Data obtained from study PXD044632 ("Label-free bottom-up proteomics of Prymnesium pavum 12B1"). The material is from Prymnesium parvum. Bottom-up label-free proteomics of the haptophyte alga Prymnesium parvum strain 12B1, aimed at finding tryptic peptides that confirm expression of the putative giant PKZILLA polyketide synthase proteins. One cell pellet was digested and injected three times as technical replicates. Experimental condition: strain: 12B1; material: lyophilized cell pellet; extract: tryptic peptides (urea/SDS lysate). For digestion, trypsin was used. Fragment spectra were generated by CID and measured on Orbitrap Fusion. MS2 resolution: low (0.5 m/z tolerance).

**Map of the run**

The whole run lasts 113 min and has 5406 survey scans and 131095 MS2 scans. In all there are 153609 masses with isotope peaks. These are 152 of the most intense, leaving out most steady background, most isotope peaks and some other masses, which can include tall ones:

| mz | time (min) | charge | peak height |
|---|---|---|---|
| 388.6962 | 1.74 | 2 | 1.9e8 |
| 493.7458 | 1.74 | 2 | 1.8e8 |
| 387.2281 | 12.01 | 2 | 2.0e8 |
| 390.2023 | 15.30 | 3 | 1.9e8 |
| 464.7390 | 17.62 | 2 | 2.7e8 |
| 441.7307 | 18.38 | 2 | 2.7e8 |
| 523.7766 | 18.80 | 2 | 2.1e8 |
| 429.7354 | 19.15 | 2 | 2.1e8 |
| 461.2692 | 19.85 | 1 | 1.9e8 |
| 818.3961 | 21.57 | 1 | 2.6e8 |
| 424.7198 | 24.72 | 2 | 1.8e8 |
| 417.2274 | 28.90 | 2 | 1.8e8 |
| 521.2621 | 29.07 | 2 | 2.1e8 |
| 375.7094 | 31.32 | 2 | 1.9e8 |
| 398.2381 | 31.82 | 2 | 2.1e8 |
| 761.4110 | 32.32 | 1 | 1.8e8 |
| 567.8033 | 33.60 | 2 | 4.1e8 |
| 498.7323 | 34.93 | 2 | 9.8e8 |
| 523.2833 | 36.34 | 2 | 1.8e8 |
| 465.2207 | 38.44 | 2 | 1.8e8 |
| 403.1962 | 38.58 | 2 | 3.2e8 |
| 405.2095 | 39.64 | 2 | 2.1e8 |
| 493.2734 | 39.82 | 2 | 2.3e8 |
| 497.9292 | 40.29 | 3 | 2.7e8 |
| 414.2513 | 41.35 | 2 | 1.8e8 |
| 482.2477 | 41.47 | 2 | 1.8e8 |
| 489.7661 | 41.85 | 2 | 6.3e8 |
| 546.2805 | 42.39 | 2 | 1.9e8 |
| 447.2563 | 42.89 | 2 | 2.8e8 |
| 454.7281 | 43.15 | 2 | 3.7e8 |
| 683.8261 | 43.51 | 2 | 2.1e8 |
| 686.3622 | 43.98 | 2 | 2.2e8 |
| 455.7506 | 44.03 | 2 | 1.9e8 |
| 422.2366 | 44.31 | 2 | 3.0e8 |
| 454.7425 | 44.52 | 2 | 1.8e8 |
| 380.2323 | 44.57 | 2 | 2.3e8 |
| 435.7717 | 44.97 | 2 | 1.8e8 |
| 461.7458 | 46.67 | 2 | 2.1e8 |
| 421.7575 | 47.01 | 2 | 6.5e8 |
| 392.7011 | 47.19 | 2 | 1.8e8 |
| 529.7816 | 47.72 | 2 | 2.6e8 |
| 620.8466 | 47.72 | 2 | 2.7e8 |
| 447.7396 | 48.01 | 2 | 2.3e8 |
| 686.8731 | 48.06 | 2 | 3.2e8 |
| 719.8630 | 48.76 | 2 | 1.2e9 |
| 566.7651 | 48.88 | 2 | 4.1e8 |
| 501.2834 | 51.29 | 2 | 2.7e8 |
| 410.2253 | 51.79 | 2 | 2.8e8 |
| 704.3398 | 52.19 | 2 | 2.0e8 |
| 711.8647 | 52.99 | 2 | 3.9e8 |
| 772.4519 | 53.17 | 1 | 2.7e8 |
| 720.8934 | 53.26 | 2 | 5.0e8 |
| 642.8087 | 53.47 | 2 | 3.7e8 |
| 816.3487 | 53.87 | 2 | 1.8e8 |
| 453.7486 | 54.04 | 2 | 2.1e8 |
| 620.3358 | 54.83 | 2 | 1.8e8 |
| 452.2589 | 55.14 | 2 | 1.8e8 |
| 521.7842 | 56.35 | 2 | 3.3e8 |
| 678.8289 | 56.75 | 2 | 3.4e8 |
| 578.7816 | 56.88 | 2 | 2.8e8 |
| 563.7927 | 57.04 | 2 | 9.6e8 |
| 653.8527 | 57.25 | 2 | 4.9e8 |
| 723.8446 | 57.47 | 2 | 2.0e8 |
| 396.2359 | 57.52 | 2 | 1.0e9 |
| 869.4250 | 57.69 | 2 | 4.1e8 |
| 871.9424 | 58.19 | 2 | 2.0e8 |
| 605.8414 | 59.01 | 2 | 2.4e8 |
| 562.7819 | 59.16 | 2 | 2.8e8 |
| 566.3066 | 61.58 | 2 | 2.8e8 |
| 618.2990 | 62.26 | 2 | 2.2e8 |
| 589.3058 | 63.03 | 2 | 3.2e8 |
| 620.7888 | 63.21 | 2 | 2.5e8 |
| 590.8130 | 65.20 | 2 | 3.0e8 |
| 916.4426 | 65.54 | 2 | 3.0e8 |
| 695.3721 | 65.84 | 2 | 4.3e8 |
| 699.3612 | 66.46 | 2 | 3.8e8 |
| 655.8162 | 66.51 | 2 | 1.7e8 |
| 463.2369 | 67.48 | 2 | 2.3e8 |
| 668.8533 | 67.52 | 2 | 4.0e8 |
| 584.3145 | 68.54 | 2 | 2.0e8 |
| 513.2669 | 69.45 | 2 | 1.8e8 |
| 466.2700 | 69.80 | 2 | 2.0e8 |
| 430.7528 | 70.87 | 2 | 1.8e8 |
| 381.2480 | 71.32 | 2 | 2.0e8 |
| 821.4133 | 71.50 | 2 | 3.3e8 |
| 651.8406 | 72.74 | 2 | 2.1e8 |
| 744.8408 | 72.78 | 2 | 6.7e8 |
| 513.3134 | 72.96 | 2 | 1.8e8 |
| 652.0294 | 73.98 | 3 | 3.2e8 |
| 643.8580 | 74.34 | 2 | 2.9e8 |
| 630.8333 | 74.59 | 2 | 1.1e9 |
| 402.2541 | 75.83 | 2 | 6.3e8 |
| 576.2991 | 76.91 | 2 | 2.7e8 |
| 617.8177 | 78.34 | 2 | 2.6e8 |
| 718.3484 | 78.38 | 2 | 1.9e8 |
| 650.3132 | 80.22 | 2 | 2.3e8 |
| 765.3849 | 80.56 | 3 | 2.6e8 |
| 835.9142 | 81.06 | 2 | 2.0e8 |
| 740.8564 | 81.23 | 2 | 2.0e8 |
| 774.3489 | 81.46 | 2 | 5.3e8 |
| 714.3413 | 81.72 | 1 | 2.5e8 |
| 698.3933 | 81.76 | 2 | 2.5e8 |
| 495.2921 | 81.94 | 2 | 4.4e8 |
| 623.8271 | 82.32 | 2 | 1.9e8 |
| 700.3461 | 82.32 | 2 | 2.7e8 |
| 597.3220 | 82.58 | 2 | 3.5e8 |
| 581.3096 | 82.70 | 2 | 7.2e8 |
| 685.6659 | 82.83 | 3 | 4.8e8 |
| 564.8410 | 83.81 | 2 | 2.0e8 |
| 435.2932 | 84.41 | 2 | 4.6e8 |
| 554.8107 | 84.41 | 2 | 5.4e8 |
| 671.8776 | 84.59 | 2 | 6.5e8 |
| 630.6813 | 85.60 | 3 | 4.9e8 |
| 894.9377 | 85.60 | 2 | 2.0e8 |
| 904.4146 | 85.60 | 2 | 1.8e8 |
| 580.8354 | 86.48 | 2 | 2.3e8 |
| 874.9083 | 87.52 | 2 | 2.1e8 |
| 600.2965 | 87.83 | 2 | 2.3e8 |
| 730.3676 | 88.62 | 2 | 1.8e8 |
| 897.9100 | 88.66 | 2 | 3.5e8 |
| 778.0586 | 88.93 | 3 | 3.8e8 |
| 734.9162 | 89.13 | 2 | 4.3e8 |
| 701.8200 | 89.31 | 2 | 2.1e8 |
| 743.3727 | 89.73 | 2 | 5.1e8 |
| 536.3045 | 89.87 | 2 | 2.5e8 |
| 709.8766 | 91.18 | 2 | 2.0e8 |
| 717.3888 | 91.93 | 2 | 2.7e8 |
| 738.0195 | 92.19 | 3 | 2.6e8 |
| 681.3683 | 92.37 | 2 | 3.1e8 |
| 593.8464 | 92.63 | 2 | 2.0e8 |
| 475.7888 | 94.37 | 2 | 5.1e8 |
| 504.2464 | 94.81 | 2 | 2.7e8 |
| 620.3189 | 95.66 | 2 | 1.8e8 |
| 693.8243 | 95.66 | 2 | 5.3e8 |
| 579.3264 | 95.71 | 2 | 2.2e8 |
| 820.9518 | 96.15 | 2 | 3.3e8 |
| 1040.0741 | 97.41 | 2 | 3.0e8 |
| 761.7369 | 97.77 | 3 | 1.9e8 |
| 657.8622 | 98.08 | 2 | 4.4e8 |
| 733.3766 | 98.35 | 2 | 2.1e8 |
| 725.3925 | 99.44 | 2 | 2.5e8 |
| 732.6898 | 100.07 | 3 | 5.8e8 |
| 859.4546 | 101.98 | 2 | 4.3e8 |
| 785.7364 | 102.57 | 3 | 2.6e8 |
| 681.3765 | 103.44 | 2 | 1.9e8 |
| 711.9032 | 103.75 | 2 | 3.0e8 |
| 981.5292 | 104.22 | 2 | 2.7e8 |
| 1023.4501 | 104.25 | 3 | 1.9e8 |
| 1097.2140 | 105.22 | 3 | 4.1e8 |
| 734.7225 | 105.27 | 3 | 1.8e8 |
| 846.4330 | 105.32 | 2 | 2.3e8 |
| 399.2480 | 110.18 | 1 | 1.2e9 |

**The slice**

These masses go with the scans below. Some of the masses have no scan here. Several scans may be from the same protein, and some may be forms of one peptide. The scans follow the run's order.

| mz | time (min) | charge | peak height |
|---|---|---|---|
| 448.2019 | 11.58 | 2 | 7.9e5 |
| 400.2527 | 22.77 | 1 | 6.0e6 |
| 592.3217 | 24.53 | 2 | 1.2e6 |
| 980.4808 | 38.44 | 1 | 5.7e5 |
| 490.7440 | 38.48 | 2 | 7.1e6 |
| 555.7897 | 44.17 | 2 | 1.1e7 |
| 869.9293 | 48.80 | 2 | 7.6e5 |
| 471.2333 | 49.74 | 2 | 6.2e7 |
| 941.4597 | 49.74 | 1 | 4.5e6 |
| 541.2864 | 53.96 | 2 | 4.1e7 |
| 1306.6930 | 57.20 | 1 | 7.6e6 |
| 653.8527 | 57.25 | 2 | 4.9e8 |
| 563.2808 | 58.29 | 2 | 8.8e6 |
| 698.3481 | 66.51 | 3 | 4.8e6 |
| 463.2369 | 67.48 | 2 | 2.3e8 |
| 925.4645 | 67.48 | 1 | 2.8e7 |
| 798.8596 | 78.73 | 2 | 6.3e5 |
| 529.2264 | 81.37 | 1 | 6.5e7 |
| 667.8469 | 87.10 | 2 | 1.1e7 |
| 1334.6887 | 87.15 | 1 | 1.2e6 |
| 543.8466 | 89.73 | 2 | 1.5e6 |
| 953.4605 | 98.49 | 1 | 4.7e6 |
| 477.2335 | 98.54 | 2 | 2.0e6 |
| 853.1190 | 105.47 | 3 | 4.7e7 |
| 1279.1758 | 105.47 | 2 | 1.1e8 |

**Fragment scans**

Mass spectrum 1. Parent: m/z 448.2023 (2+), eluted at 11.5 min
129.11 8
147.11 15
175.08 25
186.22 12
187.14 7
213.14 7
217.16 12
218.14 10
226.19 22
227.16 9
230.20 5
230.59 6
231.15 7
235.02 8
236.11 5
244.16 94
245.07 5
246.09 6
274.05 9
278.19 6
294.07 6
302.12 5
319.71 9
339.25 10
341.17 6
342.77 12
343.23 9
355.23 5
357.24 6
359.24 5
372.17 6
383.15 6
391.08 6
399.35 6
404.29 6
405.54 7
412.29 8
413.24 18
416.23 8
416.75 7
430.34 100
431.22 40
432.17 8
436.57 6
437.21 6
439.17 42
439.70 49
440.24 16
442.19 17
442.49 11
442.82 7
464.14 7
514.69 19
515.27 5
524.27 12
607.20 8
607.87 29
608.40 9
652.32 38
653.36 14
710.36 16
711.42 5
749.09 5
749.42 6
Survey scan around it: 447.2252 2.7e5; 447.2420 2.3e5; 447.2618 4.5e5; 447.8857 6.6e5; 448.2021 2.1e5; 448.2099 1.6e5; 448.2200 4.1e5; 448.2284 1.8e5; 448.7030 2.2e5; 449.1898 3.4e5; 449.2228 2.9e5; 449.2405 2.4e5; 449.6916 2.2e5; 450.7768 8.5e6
Fragment annotation: 244.16 b2+ | 439.17 precursor-H2O++ | 652.32 y5+ | 226.19 b2-H2O+ | 147.11 y1+ | 653.36 y5+ 13C | 524.27 y4+ | 129.11 y1-H2O+ | 749.42 b6+ | 278.19 y2+ | 372.17 b3+ | 355.23 b3-NH3+ | 359.24 y3-H2O+
Best hit: DQQM(ox)VMK, probability 0.75; else DQQMVM(ox)K, probability 0.20
The doubt is over which residue is modified.
Source protein: Translocon Sec61/SecY plug domain-containing protein (AB1Y20_015890, A0AB34JZ29)

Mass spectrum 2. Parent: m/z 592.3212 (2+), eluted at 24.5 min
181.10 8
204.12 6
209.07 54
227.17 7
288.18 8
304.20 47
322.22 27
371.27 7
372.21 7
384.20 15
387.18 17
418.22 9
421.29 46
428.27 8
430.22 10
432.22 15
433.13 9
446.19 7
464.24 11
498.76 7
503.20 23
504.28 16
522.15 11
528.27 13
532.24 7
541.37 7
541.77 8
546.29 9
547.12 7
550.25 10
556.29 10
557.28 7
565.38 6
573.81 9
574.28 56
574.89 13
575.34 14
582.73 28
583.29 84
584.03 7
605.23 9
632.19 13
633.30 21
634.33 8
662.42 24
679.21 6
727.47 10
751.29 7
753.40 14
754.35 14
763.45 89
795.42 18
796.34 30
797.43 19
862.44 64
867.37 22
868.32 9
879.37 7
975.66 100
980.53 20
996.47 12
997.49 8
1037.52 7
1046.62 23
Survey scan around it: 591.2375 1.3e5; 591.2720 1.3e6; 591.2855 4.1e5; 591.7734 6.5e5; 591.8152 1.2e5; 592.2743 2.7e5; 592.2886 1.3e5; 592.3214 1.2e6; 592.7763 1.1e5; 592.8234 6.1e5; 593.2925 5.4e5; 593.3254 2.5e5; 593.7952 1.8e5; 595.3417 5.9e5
Fragment annotation: 975.66 y11+ | 763.45 y9+ | 583.29 precursor-H2O++ | 862.44 y10+ | 209.07 b2+ | 304.20 b3-H2O+ | 421.29 b4+ | 322.22 b3+ | 662.42 y8+ | 1046.62 y12+ | 867.37 b10+ | 980.53 b11+ | 605.23 y7+ | 868.32 b10+ 13C | 181.10 a2+ | 1037.52 b12+ | 204.12 y2+
Best hit: HALVTGGSSGIGK, probability 0.99
Source protein: 3-dehydrosphinganine reductase (AB1Y20_012613, A0AB34ILY6)

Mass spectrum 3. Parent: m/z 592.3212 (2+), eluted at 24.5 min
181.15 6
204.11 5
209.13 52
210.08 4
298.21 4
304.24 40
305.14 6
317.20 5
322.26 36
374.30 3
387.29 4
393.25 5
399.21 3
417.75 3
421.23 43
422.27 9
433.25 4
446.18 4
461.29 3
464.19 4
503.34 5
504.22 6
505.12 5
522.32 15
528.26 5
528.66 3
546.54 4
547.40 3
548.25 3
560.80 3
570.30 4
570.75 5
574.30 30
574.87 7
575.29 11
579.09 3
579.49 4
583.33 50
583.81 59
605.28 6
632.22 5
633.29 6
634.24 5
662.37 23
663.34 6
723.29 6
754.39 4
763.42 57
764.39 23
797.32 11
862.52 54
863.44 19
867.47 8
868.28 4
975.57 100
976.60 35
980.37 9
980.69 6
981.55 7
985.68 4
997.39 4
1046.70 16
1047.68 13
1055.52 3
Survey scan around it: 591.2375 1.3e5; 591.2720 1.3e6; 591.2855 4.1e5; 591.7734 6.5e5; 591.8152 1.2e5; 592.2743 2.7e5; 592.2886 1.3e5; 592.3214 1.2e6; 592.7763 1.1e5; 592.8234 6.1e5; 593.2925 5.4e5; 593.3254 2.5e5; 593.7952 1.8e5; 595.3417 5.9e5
The same precursor as scan 2 and at about the same time. Shared peaks include scan 2's b11+, y2+, y7+, y8+, y9+, y10+, y11+ and y12+.
Fragment annotation: 975.57 y11+ | 583.81 precursor-H2O++ | 763.42 y9+ | 862.52 y10+ | 209.13 b2+ | 421.23 b4+ | 304.24 b3-H2O+ | 322.26 b3+ | 976.60 y11+ 13C | 764.39 y9+ 13C | 662.37 y8+ | 863.44 y10+ 13C | 1046.70 y12+ | 522.32 b5+ | 980.37 b11+ | 422.27 b4+ 13C | 867.47 b10+ | 181.15 a2+ | 663.34 y8+ 13C | 504.22 b5-H2O+ | 605.28 y7+ | 723.29 b8+ | 317.20 y3+ | 393.25 a4+ | 204.11 y2+ | 868.28 b10+ 13C | 579.49 b6+ | 374.30 y4+ | 461.29 y5+
Best hit: HALVTGGSSGIGK, probability 0.99
Source protein: 3-dehydrosphinganine reductase (AB1Y20_012613, A0AB34ILY6)

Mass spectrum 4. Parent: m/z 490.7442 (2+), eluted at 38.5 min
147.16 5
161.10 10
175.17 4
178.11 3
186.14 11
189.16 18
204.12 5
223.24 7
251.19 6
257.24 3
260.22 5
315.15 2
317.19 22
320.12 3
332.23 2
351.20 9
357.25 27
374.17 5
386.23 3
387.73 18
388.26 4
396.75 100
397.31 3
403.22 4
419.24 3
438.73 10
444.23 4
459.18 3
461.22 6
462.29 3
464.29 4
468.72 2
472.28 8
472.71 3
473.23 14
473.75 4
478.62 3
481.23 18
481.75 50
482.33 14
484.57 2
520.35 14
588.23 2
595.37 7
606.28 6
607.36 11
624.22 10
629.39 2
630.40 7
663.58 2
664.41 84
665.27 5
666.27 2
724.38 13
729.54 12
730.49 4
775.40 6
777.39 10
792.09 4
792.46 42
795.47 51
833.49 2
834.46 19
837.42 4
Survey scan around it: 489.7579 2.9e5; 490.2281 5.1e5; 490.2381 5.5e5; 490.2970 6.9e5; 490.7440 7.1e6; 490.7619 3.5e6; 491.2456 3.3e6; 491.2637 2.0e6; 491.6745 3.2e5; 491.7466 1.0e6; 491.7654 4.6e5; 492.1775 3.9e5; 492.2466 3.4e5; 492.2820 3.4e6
Fragment annotation: 396.75 y7++ | 664.41 y6+ | 481.75 precursor-H2O++ | 792.46 y7+ | 357.25 y3+ | 317.19 b3+ | 834.46 b8+ | 189.16 b2+ | 387.73 y7-H2O++ | 520.35 y4+ | 607.36 y5+ | 161.10 a2+ | 624.22 b6+ | 775.40 y7-NH3+ | 461.22 b5+ | 606.28 b6-H2O+ | 665.27 y6+ 13C | 147.16 y1+ | 260.22 y2+ | 374.17 b4+ | 444.23 b5-NH3+
Best hit: GMQGSYPIK, probability 0.99
Source protein: Translocon Sec61/SecY plug domain-containing protein (AB1Y20_015890, A0AB34JZ29)

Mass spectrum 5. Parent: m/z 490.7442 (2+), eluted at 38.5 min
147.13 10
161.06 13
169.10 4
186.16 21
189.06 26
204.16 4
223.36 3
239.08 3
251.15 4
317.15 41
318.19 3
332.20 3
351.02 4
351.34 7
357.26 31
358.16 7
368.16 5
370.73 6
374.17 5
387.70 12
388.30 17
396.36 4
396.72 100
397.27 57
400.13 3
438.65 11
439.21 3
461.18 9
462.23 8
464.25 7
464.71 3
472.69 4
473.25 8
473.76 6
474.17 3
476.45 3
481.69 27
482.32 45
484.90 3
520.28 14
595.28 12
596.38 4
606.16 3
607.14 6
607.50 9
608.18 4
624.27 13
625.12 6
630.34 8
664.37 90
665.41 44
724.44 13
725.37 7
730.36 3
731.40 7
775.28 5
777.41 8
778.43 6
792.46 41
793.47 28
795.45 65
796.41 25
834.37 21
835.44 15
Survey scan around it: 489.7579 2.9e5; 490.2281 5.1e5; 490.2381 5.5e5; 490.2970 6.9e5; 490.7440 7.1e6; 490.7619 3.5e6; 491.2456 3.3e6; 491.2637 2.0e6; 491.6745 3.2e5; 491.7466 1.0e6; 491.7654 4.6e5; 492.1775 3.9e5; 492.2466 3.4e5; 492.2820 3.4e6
Same precursor as scan 4 and at about the same time. Recurring here: scan 4's b8+, y1+, y3+, y4+, y5+, y6+, y7+ and y7++.
Fragment annotation: 396.72 y7++ | 664.37 y6+ | 665.41 y6+ 13C | 792.46 y7+ | 317.15 b3+ | 357.26 y3+ | 481.69 precursor-H2O++ | 189.06 b2+ | 834.37 b8+ | 520.28 y4+ | 161.06 a2+ | 624.27 b6+ | 387.70 y7-H2O++ | 147.13 y1+ | 461.18 b5+ | 607.50 y5+ | 358.16 y3+ 13C | 607.14 b6-NH3+ | 625.12 b6+ 13C | 374.17 b4+ | 606.16 b6-H2O+
Best hit: GMQGSYPIK, probability 0.99
Source protein: Translocon Sec61/SecY plug domain-containing protein (AB1Y20_015890, A0AB34JZ29)

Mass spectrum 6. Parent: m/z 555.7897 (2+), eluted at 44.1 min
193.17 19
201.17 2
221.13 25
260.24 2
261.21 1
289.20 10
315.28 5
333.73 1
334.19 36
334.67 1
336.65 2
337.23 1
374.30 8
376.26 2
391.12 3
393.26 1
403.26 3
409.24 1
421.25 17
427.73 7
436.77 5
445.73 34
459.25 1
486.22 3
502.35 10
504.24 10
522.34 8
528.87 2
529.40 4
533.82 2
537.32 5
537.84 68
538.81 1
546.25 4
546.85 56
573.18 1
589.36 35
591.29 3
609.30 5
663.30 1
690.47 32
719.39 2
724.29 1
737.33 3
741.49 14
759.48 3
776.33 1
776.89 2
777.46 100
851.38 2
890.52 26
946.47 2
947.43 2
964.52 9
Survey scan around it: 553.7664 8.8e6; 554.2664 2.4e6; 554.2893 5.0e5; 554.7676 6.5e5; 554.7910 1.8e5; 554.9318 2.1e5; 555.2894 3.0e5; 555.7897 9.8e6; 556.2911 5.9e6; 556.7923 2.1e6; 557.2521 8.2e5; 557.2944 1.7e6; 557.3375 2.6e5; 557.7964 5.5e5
Fragment annotation: 777.46 y7+ | 546.85 precursor-H2O++ | 334.19 b3+ | 589.36 y5+ | 445.73 y8++ | 690.47 y6+ | 890.52 y8+ | 221.13 b2+ | 193.17 a2+ | 421.25 b4+ | 504.24 b5-H2O+ | 502.35 y4+ | 964.52 b9+ | 374.30 y3+ | 522.34 b5+ | 609.30 b6+ | 436.77 y8-H2O++ | 759.48 y7-H2O+ | 737.33 b7+ | 403.26 b4-H2O+ | 591.29 b6-H2O+ | 260.24 y2+ | 851.38 b8+ | 947.43 b9-NH3+ | 719.39 b7-H2O+ | 946.47 b9-H2O+
Best hit: GYLSTSQNLK, probability 0.99
Source protein: Uncharacterized protein (AB1Y20_023207, A0AB34JG24)

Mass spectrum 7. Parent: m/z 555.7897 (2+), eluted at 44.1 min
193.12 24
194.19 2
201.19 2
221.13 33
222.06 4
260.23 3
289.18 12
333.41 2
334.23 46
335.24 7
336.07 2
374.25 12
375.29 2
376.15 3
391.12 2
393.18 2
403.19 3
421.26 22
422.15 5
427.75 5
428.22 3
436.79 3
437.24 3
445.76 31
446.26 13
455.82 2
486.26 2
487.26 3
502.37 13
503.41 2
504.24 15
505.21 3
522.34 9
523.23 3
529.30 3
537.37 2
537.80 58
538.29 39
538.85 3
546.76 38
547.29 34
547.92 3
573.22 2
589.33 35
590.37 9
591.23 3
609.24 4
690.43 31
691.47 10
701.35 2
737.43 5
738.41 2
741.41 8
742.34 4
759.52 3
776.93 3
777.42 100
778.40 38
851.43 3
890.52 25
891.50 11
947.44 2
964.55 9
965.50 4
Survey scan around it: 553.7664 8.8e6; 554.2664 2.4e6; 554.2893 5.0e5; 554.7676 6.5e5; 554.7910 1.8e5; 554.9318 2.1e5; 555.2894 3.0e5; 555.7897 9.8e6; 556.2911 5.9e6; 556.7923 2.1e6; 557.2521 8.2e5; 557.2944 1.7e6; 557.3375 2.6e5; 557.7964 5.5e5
Same precursor as scan 6 and at about the same time. Shared peaks include that scan's y2+, y3+, y4+, y5+, y6+, y7+, y8+ and y8++.
Fragment annotation: 777.42 y7+ | 334.23 b3+ | 546.76 precursor-H2O++ | 778.40 y7+ 13C | 589.33 y5+ | 221.13 b2+ | 690.43 y6+ | 445.76 y8++ | 890.52 y8+ | 193.12 a2+ | 421.26 b4+ | 504.24 b5-H2O+ | 502.37 y4+ | 374.25 y3+ | 891.50 y8+ 13C | 691.47 y6+ 13C | 964.55 b9+ | 590.37 y5+ 13C | 522.34 b5+ | 737.43 b7+ | 422.15 b4+ 13C | 609.24 b6+ | 965.50 b9+ 13C | 260.23 y2+ | 523.23 b5+ 13C | 505.21 b5-H2O+ 13C | 403.19 b4-H2O+ | 851.43 b8+ | 759.52 y7-H2O+ | 503.41 y4+ 13C | 375.29 y3+ 13C | 947.44 b9-NH3+ | 738.41 b7+ 13C
Best hit: GYLSTSQNLK, probability 0.99
Source protein: Uncharacterized protein (AB1Y20_023207, A0AB34JG24)

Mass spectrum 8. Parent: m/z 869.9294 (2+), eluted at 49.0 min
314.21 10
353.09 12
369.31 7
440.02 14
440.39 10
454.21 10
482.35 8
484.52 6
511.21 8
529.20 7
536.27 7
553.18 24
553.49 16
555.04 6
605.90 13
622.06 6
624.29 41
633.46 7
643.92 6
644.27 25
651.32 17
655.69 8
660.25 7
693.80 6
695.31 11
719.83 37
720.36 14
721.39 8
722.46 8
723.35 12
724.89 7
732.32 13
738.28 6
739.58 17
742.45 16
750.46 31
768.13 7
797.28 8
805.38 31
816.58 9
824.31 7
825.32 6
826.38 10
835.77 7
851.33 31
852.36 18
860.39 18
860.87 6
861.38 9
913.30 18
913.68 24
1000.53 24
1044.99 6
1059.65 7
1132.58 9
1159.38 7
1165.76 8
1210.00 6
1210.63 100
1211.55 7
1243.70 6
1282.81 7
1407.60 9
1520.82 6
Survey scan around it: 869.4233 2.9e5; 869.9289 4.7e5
Fragment annotation: 1210.63 y12+ | 805.38 y16++ | 644.27 y6+ | 913.68 y9+ | 1000.53 y10+ | 739.58 b7+ | 440.02 b4-H2O+ | 605.90 y12++ | 826.38 b8+ | 816.58 y8+ | 722.46 b7-NH3+ | 511.21 b5-H2O+ | 369.31 b3-H2O+ | 1211.55 y12+ 13C | 860.87 precursor-H2O++
Best hit: EQEAAPLSPATPSSTPR, probability 0.90
Source protein: Uncharacterized protein (AB1Y20_019345, A0AB34JSF4)

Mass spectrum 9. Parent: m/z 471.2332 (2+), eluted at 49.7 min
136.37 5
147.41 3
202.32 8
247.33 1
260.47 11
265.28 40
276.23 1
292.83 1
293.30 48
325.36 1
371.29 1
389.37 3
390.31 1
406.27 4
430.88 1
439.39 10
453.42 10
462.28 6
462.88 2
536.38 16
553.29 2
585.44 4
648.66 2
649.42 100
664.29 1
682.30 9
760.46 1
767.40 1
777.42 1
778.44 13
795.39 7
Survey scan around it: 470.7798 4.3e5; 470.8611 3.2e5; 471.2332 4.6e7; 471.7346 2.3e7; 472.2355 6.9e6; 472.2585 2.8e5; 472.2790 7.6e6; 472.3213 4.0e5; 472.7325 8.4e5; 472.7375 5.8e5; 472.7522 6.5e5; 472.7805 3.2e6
Fragment annotation: 649.42 y5+ | 293.30 b2+ | 265.28 a2+ | 536.38 y4+ | 778.44 y6+ | 682.30 b5+ | 795.39 b6+ | 462.28 precursor-H2O++ | 406.27 b3+ | 389.37 y3+ | 553.29 b4+ | 760.46 y6-H2O+ | 777.42 b6-H2O+ | 664.29 b5-H2O+
Best hit: YEIM(ox)EIK, probability 0.99
Source protein: Uncharacterized protein (AB1Y20_023207, A0AB34JG24)

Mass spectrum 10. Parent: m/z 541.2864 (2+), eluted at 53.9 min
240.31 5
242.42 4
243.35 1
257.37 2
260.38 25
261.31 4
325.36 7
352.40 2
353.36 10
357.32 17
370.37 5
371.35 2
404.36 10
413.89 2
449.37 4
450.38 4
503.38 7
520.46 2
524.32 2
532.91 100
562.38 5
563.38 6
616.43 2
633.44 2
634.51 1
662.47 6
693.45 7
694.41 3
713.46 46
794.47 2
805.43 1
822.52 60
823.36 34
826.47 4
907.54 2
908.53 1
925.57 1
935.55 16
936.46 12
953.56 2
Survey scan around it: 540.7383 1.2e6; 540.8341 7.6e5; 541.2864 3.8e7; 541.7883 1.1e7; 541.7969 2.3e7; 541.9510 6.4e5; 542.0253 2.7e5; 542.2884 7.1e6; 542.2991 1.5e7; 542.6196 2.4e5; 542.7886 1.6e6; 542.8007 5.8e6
Compared with scan 9, the neutral mass is about 140.11 Da heavier. Moved by the same mass: scan 9's b4+ to 693.45 (b5+ here), b5+ to 822.52 (b6+ here), b6+ to 935.55 (b7+ here).
Fragment annotation: 822.52 b6+ | 823.36 b6+ 13C | 260.38 y2+ | 935.55 b7+ | 936.46 b7+ 13C | 693.45 b5+ | 503.38 y4-NH3+ | 562.38 b4+ | 449.37 b3+ | 242.42 y2-H2O+ | 694.41 b5+ 13C | 794.47 a6+ | 633.44 y5+ | 805.43 b6-NH3+
Best hit: RYEIMEIK, probability 0.99
Source protein: Uncharacterized protein (AB1Y20_023207, A0AB34JG24)

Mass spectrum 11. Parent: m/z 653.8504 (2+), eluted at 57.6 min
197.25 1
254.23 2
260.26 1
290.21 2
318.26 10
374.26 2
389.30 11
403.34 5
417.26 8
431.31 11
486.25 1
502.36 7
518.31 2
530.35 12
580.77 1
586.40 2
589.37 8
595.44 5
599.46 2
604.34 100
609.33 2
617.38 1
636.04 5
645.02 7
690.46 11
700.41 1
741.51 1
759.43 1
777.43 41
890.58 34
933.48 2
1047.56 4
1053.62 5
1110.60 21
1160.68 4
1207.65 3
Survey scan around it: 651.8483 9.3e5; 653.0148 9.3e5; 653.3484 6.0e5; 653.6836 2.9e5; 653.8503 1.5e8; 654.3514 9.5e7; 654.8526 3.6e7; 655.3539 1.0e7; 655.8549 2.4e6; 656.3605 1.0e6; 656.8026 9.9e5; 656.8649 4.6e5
Compared with scan 6, the neutral mass is about 196.12 Da heavier. Shared peaks include scan 6's y2+, y3+, y5+, y6+, y7+ and y8+. Shifted by that mass: that scan's b2+ to 417.26 (b4+ here), b3+ to 530.35 (b5+ here), b4+ to 617.38 (b6+ here), b7+ to 933.48 (b9+ here), b8+ to 1047.56 (b10+ here).
Fragment annotation: 604.34 y11++ | 777.43 y7+ | 890.58 y8+ | 1110.60 y10+ | 530.35 b5+ | 389.30 a4+ or y7++ | 690.46 y6+ | 417.26 b4+ | 589.37 y5+ | 645.02 precursor-H2O++ | 1053.62 y9+ | 595.44 y11-H2O++ | 1160.68 b11+ | 1047.56 b10+ | 1207.65 y11+ | 374.26 y3+ | 933.48 b9+ | 254.23 b3+ | 700.41 b7-H2O+ | 617.38 b6+ | 759.43 y7-H2O+ | 260.26 y2+
Best hit: VPGYLSTSQNLK, probability 0.99
Source protein: Uncharacterized protein (AB1Y20_023207, A0AB34JG24)

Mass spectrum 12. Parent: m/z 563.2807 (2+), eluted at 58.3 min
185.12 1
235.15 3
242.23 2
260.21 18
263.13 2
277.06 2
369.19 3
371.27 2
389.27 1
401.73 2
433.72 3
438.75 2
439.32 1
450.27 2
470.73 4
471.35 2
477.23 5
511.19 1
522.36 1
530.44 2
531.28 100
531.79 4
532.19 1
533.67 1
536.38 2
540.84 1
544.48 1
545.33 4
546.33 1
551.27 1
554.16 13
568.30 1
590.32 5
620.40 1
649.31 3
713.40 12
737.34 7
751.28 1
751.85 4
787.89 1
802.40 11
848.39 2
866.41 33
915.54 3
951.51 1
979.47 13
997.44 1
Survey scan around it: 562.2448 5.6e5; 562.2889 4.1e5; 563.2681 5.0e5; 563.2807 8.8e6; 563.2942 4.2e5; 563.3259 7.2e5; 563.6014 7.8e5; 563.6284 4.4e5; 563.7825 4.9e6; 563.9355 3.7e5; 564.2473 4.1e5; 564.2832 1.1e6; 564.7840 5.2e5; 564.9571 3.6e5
Against scan 10, this peptide measures about 43.99 Da heavier. The peaks in common include that scan's y2+. Moved by the same mass: that scan's b5+ to 737.34, b6+ to 866.41, b7+ to 979.47.
Fragment annotation: 866.41 b6+ | 260.21 y2+ | 554.16 precursor-H2O++ | 979.47 b7+ | 737.34 b5+ | 477.23 b3+ | 590.32 b4+ | 649.31 y5+ | 369.19 b5++ | 433.72 b6++ | 242.23 y2-H2O+ | 848.39 b6-H2O+ | 389.27 y3+
Best hit: (fo)-RYEIM(ox)EIK, probability 0.85; else something else, probability 0.15
Source protein: Uncharacterized protein (AB1Y20_023207, A0AB34JG24)

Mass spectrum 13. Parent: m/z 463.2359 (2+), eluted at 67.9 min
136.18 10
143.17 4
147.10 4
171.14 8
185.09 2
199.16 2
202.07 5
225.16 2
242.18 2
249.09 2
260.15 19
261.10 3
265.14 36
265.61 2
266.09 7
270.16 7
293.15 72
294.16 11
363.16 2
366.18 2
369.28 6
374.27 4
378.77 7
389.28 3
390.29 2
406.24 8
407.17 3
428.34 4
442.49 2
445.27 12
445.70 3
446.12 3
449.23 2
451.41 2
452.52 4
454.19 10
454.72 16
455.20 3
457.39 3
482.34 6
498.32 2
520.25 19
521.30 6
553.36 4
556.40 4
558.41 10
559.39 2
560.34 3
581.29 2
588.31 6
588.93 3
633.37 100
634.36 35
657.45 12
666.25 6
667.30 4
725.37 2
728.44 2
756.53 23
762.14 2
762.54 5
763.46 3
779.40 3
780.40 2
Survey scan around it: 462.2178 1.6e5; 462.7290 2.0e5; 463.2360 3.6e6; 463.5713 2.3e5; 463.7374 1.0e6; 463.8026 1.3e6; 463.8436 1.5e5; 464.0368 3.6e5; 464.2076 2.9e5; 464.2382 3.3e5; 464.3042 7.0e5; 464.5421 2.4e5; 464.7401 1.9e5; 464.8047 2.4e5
Against scan 9, the neutral mass is about 15.99 Da lighter. Recurring here: that scan's b2+, b3+ and y3+. Shifted by that mass: that scan's b5+ to 666.25, b6+ to 779.40, y4+ to 520.25, y5+ to 633.37.
Fragment annotation: 633.37 y5+ | 293.15 b2+ | 265.14 a2+ | 634.36 y5+ 13C | 260.15 y2+ | 520.25 y4+ | 454.19 precursor-H2O++ | 406.24 b3+ | 666.25 b5+ | 521.30 y4+ 13C | 147.10 y1+ | 779.40 b6+ | 389.28 y3+ | 407.17 b3+ 13C
Best hit: YEIMEIK, probability 0.99
Source protein: Uncharacterized protein (AB1Y20_023207, A0AB34JG24)

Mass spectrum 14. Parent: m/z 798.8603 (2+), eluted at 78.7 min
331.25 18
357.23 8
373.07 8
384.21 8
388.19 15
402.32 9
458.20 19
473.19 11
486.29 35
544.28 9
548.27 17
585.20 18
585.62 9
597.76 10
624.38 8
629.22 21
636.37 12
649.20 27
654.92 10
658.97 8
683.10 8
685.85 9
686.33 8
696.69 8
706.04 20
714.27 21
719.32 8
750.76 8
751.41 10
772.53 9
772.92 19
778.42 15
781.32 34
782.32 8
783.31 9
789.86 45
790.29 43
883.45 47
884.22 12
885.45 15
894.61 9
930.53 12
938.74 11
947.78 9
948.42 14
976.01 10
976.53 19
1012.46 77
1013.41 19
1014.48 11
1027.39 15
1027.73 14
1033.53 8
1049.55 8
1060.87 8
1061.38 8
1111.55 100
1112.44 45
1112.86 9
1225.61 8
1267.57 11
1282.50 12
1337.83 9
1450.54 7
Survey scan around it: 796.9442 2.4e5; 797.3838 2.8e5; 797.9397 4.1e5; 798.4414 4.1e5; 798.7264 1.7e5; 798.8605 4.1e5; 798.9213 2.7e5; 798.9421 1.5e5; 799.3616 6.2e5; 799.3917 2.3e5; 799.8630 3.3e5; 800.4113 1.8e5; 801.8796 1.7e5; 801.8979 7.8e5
Fragment annotation: 1111.55 y10+ | 1012.46 y9+ | 883.45 y8+ | 1112.44 y10+ 13C | 789.86 precursor-H2O++ | 486.29 b5+ | 649.20 y6+ | 714.27 b7+ | 706.04 y13++ | 1013.41 y9+ 13C | 458.20 a5+ | 331.25 y3+ | 585.20 b6+ | 548.27 y5+ | 778.42 y7-H2O+ | 388.19 y4+ | 948.42 b9+ | 930.53 b9-H2O+ | 783.31 b8-H2O+ | 1049.55 b10+ | 373.07 b4+ | 686.33 a7+ | 1450.54 b14+
Best hit: GEEGIVESFTC(cam)GPSK, probability 0.99
Source protein: Thioredoxin domain-containing protein (AB1Y20_016309, A0AB34IG10)

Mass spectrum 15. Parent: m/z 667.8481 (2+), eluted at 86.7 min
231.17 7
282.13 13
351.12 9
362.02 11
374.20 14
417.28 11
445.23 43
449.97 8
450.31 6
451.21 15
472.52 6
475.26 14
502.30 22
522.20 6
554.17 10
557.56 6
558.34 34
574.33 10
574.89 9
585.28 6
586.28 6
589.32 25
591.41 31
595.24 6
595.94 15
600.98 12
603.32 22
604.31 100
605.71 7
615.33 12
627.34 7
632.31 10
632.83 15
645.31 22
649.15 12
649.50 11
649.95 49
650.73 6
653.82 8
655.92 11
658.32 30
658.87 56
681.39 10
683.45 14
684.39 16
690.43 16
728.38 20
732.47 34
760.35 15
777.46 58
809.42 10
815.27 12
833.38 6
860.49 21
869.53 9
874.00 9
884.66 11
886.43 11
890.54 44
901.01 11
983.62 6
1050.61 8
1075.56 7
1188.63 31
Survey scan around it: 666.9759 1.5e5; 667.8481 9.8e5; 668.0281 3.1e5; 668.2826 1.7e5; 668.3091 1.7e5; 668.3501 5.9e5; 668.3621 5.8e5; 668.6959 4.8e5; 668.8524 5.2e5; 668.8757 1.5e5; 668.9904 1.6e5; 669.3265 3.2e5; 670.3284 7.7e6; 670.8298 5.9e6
Compared with scan 11, this peptide measures about 28.00 Da heavier. Recurring here: scan 11's y3+, y5+, y6+, y7+, y8+ and y11++. Shifted by that mass: scan 11's b3+ to 282.13, b4+ to 445.23, b5+ to 558.34, b6+ to 645.31, b10+ to 1075.56.
Fragment annotation: 604.31 y11++ | 777.46 y7+ | 658.87 precursor-H2O++ | 890.54 y8+ | 445.23 b4+ | 558.34 b5+ | 1188.63 b11+ | 589.32 y5+ | 645.31 b6+ | 502.30 y4+ | 728.38 b7-H2O+ | 690.43 y6+ | 374.20 y3+ | 282.13 b3+ | 417.28 a4+ | 1075.56 b10+ | 627.34 b6-H2O+ | 833.38 b8+
Best hit: (fo)-VPGYLSTSQNLK, probability 0.90
Source protein: Uncharacterized protein (AB1Y20_023207, A0AB34JG24)

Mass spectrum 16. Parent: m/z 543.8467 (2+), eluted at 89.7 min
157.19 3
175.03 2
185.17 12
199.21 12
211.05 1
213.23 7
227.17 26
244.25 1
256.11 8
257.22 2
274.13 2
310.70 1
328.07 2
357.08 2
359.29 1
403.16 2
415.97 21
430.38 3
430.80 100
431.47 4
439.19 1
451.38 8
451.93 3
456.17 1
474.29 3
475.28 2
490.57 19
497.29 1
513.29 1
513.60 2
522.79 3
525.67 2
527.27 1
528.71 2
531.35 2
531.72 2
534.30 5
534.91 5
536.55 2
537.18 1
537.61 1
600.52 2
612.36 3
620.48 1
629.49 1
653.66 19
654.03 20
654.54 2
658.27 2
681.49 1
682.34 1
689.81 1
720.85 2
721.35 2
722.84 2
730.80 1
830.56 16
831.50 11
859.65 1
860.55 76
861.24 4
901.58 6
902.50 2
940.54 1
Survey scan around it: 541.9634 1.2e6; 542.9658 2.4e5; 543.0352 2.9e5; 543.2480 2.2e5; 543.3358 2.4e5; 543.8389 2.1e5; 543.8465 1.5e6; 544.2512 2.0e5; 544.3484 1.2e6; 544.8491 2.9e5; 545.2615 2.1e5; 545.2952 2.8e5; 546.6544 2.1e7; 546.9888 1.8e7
Fragment annotation: 430.80 y7++ | 860.55 y7+ | 227.17 b2+ | 199.21 a2+ | 534.91 precursor-H2O++
Best hit: ILPYIQIVK, probability 0.75; else something else, probability 0.25
Source protein: Thioredoxin domain-containing protein (AB1Y20_016309, A0AB34IG10), if the peptide is right

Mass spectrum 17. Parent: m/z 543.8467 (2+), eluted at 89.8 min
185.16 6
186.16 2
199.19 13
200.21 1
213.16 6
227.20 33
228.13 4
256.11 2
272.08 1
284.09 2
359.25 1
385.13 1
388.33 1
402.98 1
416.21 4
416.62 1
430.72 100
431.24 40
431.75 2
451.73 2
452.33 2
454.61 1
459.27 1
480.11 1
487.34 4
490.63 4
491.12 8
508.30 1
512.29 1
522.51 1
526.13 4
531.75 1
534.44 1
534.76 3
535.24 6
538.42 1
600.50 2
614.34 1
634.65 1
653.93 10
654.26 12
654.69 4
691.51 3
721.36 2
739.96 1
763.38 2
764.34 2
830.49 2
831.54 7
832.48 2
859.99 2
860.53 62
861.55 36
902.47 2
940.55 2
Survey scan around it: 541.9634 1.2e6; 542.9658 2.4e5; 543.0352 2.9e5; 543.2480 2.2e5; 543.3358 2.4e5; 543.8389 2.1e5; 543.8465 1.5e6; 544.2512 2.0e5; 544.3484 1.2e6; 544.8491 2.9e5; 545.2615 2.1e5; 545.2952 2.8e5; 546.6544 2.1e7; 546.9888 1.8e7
Fragment annotation: 430.72 y7++ | 860.53 y7+ | 861.55 y7+ 13C | 227.20 b2+ | 199.19 a2+
Best hit: ILPYIQIVK, probability 0.99
Source protein: Thioredoxin domain-containing protein (AB1Y20_016309, A0AB34IG10)

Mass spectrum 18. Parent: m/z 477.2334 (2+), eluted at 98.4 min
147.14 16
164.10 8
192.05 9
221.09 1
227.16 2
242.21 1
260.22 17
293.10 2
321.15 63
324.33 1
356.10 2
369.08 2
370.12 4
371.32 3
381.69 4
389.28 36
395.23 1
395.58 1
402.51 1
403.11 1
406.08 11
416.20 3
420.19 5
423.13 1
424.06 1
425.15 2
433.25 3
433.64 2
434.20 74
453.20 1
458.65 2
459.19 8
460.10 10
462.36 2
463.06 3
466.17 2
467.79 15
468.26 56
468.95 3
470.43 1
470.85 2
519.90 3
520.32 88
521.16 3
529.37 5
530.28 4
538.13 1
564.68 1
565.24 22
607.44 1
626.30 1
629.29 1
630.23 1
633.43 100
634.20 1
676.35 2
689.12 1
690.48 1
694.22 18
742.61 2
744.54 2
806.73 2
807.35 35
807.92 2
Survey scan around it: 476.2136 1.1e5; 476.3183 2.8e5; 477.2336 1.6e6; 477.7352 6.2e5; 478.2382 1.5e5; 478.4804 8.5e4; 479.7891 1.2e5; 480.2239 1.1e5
Relative to scan 13, this peptide measures about 28.00 Da heavier. Recurring here: that scan's y1+, y2+, y3+, y4+ and y5+. Moved by the same mass: that scan's b2+ to 321.15, b3+ to 434.20, b5+ to 694.22, b6+ to 807.35.
Fragment annotation: 633.43 y5+ | 520.32 y4+ | 434.20 b3+ | 321.15 b2+ | 468.26 precursor-H2O++ | 389.28 y3+ | 807.35 b6+ | 565.24 b4+ | 694.22 b5+ | 260.22 y2+ | 147.14 y1+ | 406.08 a3+ | 192.05 b1+ | 164.10 a1+ | 381.69 y6++ | 521.16 y4+ 13C | 416.20 b3-H2O+ | 293.10 a2+
Best hit: (fo)-YEIMEIK, probability 0.90
Source protein: Uncharacterized protein (AB1Y20_023207, A0AB34JG24)

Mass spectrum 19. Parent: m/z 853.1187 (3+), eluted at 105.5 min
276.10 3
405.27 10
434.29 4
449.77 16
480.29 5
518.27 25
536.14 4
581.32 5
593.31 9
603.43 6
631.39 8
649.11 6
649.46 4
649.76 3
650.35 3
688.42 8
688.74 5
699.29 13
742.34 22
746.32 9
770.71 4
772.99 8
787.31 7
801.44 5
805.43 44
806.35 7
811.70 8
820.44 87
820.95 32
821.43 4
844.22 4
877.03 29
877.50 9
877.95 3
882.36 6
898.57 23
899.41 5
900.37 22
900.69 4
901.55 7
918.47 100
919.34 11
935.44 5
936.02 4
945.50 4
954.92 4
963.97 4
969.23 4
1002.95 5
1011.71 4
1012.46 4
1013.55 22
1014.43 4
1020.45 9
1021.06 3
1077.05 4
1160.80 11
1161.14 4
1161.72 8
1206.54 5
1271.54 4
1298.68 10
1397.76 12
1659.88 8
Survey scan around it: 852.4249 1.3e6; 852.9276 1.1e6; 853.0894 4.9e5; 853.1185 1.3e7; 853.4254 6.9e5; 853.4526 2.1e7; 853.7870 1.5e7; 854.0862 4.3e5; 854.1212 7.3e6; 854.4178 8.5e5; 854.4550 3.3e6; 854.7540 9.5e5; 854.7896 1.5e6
Fragment annotation: 918.47 b9+ | 820.44 y15++ | 805.43 b8+ | 877.03 y16++ | 518.27 y4+ | 898.57 y8+ | 900.37 b9-H2O+ | 1013.55 y9+ | 449.77 y8++ | 919.34 b9+ 13C | 405.27 y3+ | 1020.45 b20++ | 772.99 b15++ | 688.42 y6+ | 811.70 y15-H2O++ | 631.39 y5+ | 1659.88 b16+ | 787.31 b8-H2O+ | 806.35 b8+ 13C | 801.44 y7+ | 935.44 b18++ | 899.41 y8+ 13C | 963.97 b19++ | 1014.43 y9+ 13C | 536.14 b5+ | 1077.05 b21++ | 276.10 y2+
Best hit: FSEGDIGVLPPLGVYDPLGLIETR, probability 0.99
Source protein: a variant or close relative of Uncharacterized protein (AB1Y20_023207, A0AB34JG24)

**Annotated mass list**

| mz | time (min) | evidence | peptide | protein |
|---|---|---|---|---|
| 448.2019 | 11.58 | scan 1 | DQQM(ox)VMK (site uncertain) | Translocon Sec61/SecY plug domain-containing protein (A0AB34JZ29) |
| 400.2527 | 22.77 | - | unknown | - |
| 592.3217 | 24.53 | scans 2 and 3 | HALVTGGSSGIGK | 3-dehydrosphinganine reductase (A0AB34ILY6) |
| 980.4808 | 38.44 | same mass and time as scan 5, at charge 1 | GMQGSYPIK | Translocon Sec61/SecY plug domain-containing protein (A0AB34JZ29) |
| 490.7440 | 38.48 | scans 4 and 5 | GMQGSYPIK | Translocon Sec61/SecY plug domain-containing protein (A0AB34JZ29) |
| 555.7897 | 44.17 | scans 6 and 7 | GYLSTSQNLK | Uncharacterized protein (A0AB34JG24) |
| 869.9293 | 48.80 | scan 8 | EQEAAPLSPATPSSTPR | Uncharacterized protein (A0AB34JSF4) |
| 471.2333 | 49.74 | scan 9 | YEIM(ox)EIK | Uncharacterized protein (A0AB34JG24) |
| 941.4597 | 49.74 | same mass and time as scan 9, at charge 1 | YEIM(ox)EIK | Uncharacterized protein (A0AB34JG24) |
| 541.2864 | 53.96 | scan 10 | RYEIMEIK | Uncharacterized protein (A0AB34JG24) |
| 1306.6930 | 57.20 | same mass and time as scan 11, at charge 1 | VPGYLSTSQNLK | Uncharacterized protein (A0AB34JG24) |
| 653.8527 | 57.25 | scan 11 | VPGYLSTSQNLK | Uncharacterized protein (A0AB34JG24) |
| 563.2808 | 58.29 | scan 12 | (fo)-RYEIM(ox)EIK | Uncharacterized protein (A0AB34JG24) |
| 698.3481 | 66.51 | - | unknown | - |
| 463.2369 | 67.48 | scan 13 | YEIMEIK | Uncharacterized protein (A0AB34JG24) |
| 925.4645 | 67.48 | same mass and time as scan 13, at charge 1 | YEIMEIK | Uncharacterized protein (A0AB34JG24) |
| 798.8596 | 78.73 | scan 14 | GEEGIVESFTC(cam)GPSK | Thioredoxin domain-containing protein (A0AB34IG10) |
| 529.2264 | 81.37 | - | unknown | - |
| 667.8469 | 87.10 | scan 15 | (fo)-VPGYLSTSQNLK | Uncharacterized protein (A0AB34JG24) |
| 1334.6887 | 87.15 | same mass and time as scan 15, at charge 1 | (fo)-VPGYLSTSQNLK | Uncharacterized protein (A0AB34JG24) |
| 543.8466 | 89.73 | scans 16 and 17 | ILPYIQIVK | Thioredoxin domain-containing protein (A0AB34IG10) |
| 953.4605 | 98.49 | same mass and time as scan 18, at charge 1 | (fo)-YEIMEIK | Uncharacterized protein (A0AB34JG24) |
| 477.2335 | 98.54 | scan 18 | (fo)-YEIMEIK | Uncharacterized protein (A0AB34JG24) |
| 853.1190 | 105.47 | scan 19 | FSEGDIGVLPPLGVYDPLGLIETR | a variant or close relative of Uncharacterized protein (A0AB34JG24) |
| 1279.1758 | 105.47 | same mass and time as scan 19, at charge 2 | FSEGDIGVLPPLGVYDPLGLIETR | a variant or close relative of Uncharacterized protein (A0AB34JG24) |

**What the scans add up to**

- Scans 1, 4 and 5: 2 peptides of Translocon Sec61/SecY plug domain-containing protein (AB1Y20_015890, A0AB34JZ29). These scans cover residues 278-286 and 400-406 of its 479 residues.
- Scans 6, 7, 9, 10, 11, 12, 13, 15, 18 and 19: 5 peptides of Uncharacterized protein (AB1Y20_023207, A0AB34JG24) or of its close relatives.
- Scans 14 and 17: 2 peptides of Thioredoxin domain-containing protein (AB1Y20_016309, A0AB34IG10). These scans cover residues 121-144 of its 175 residues. Scan 16 may belong here too.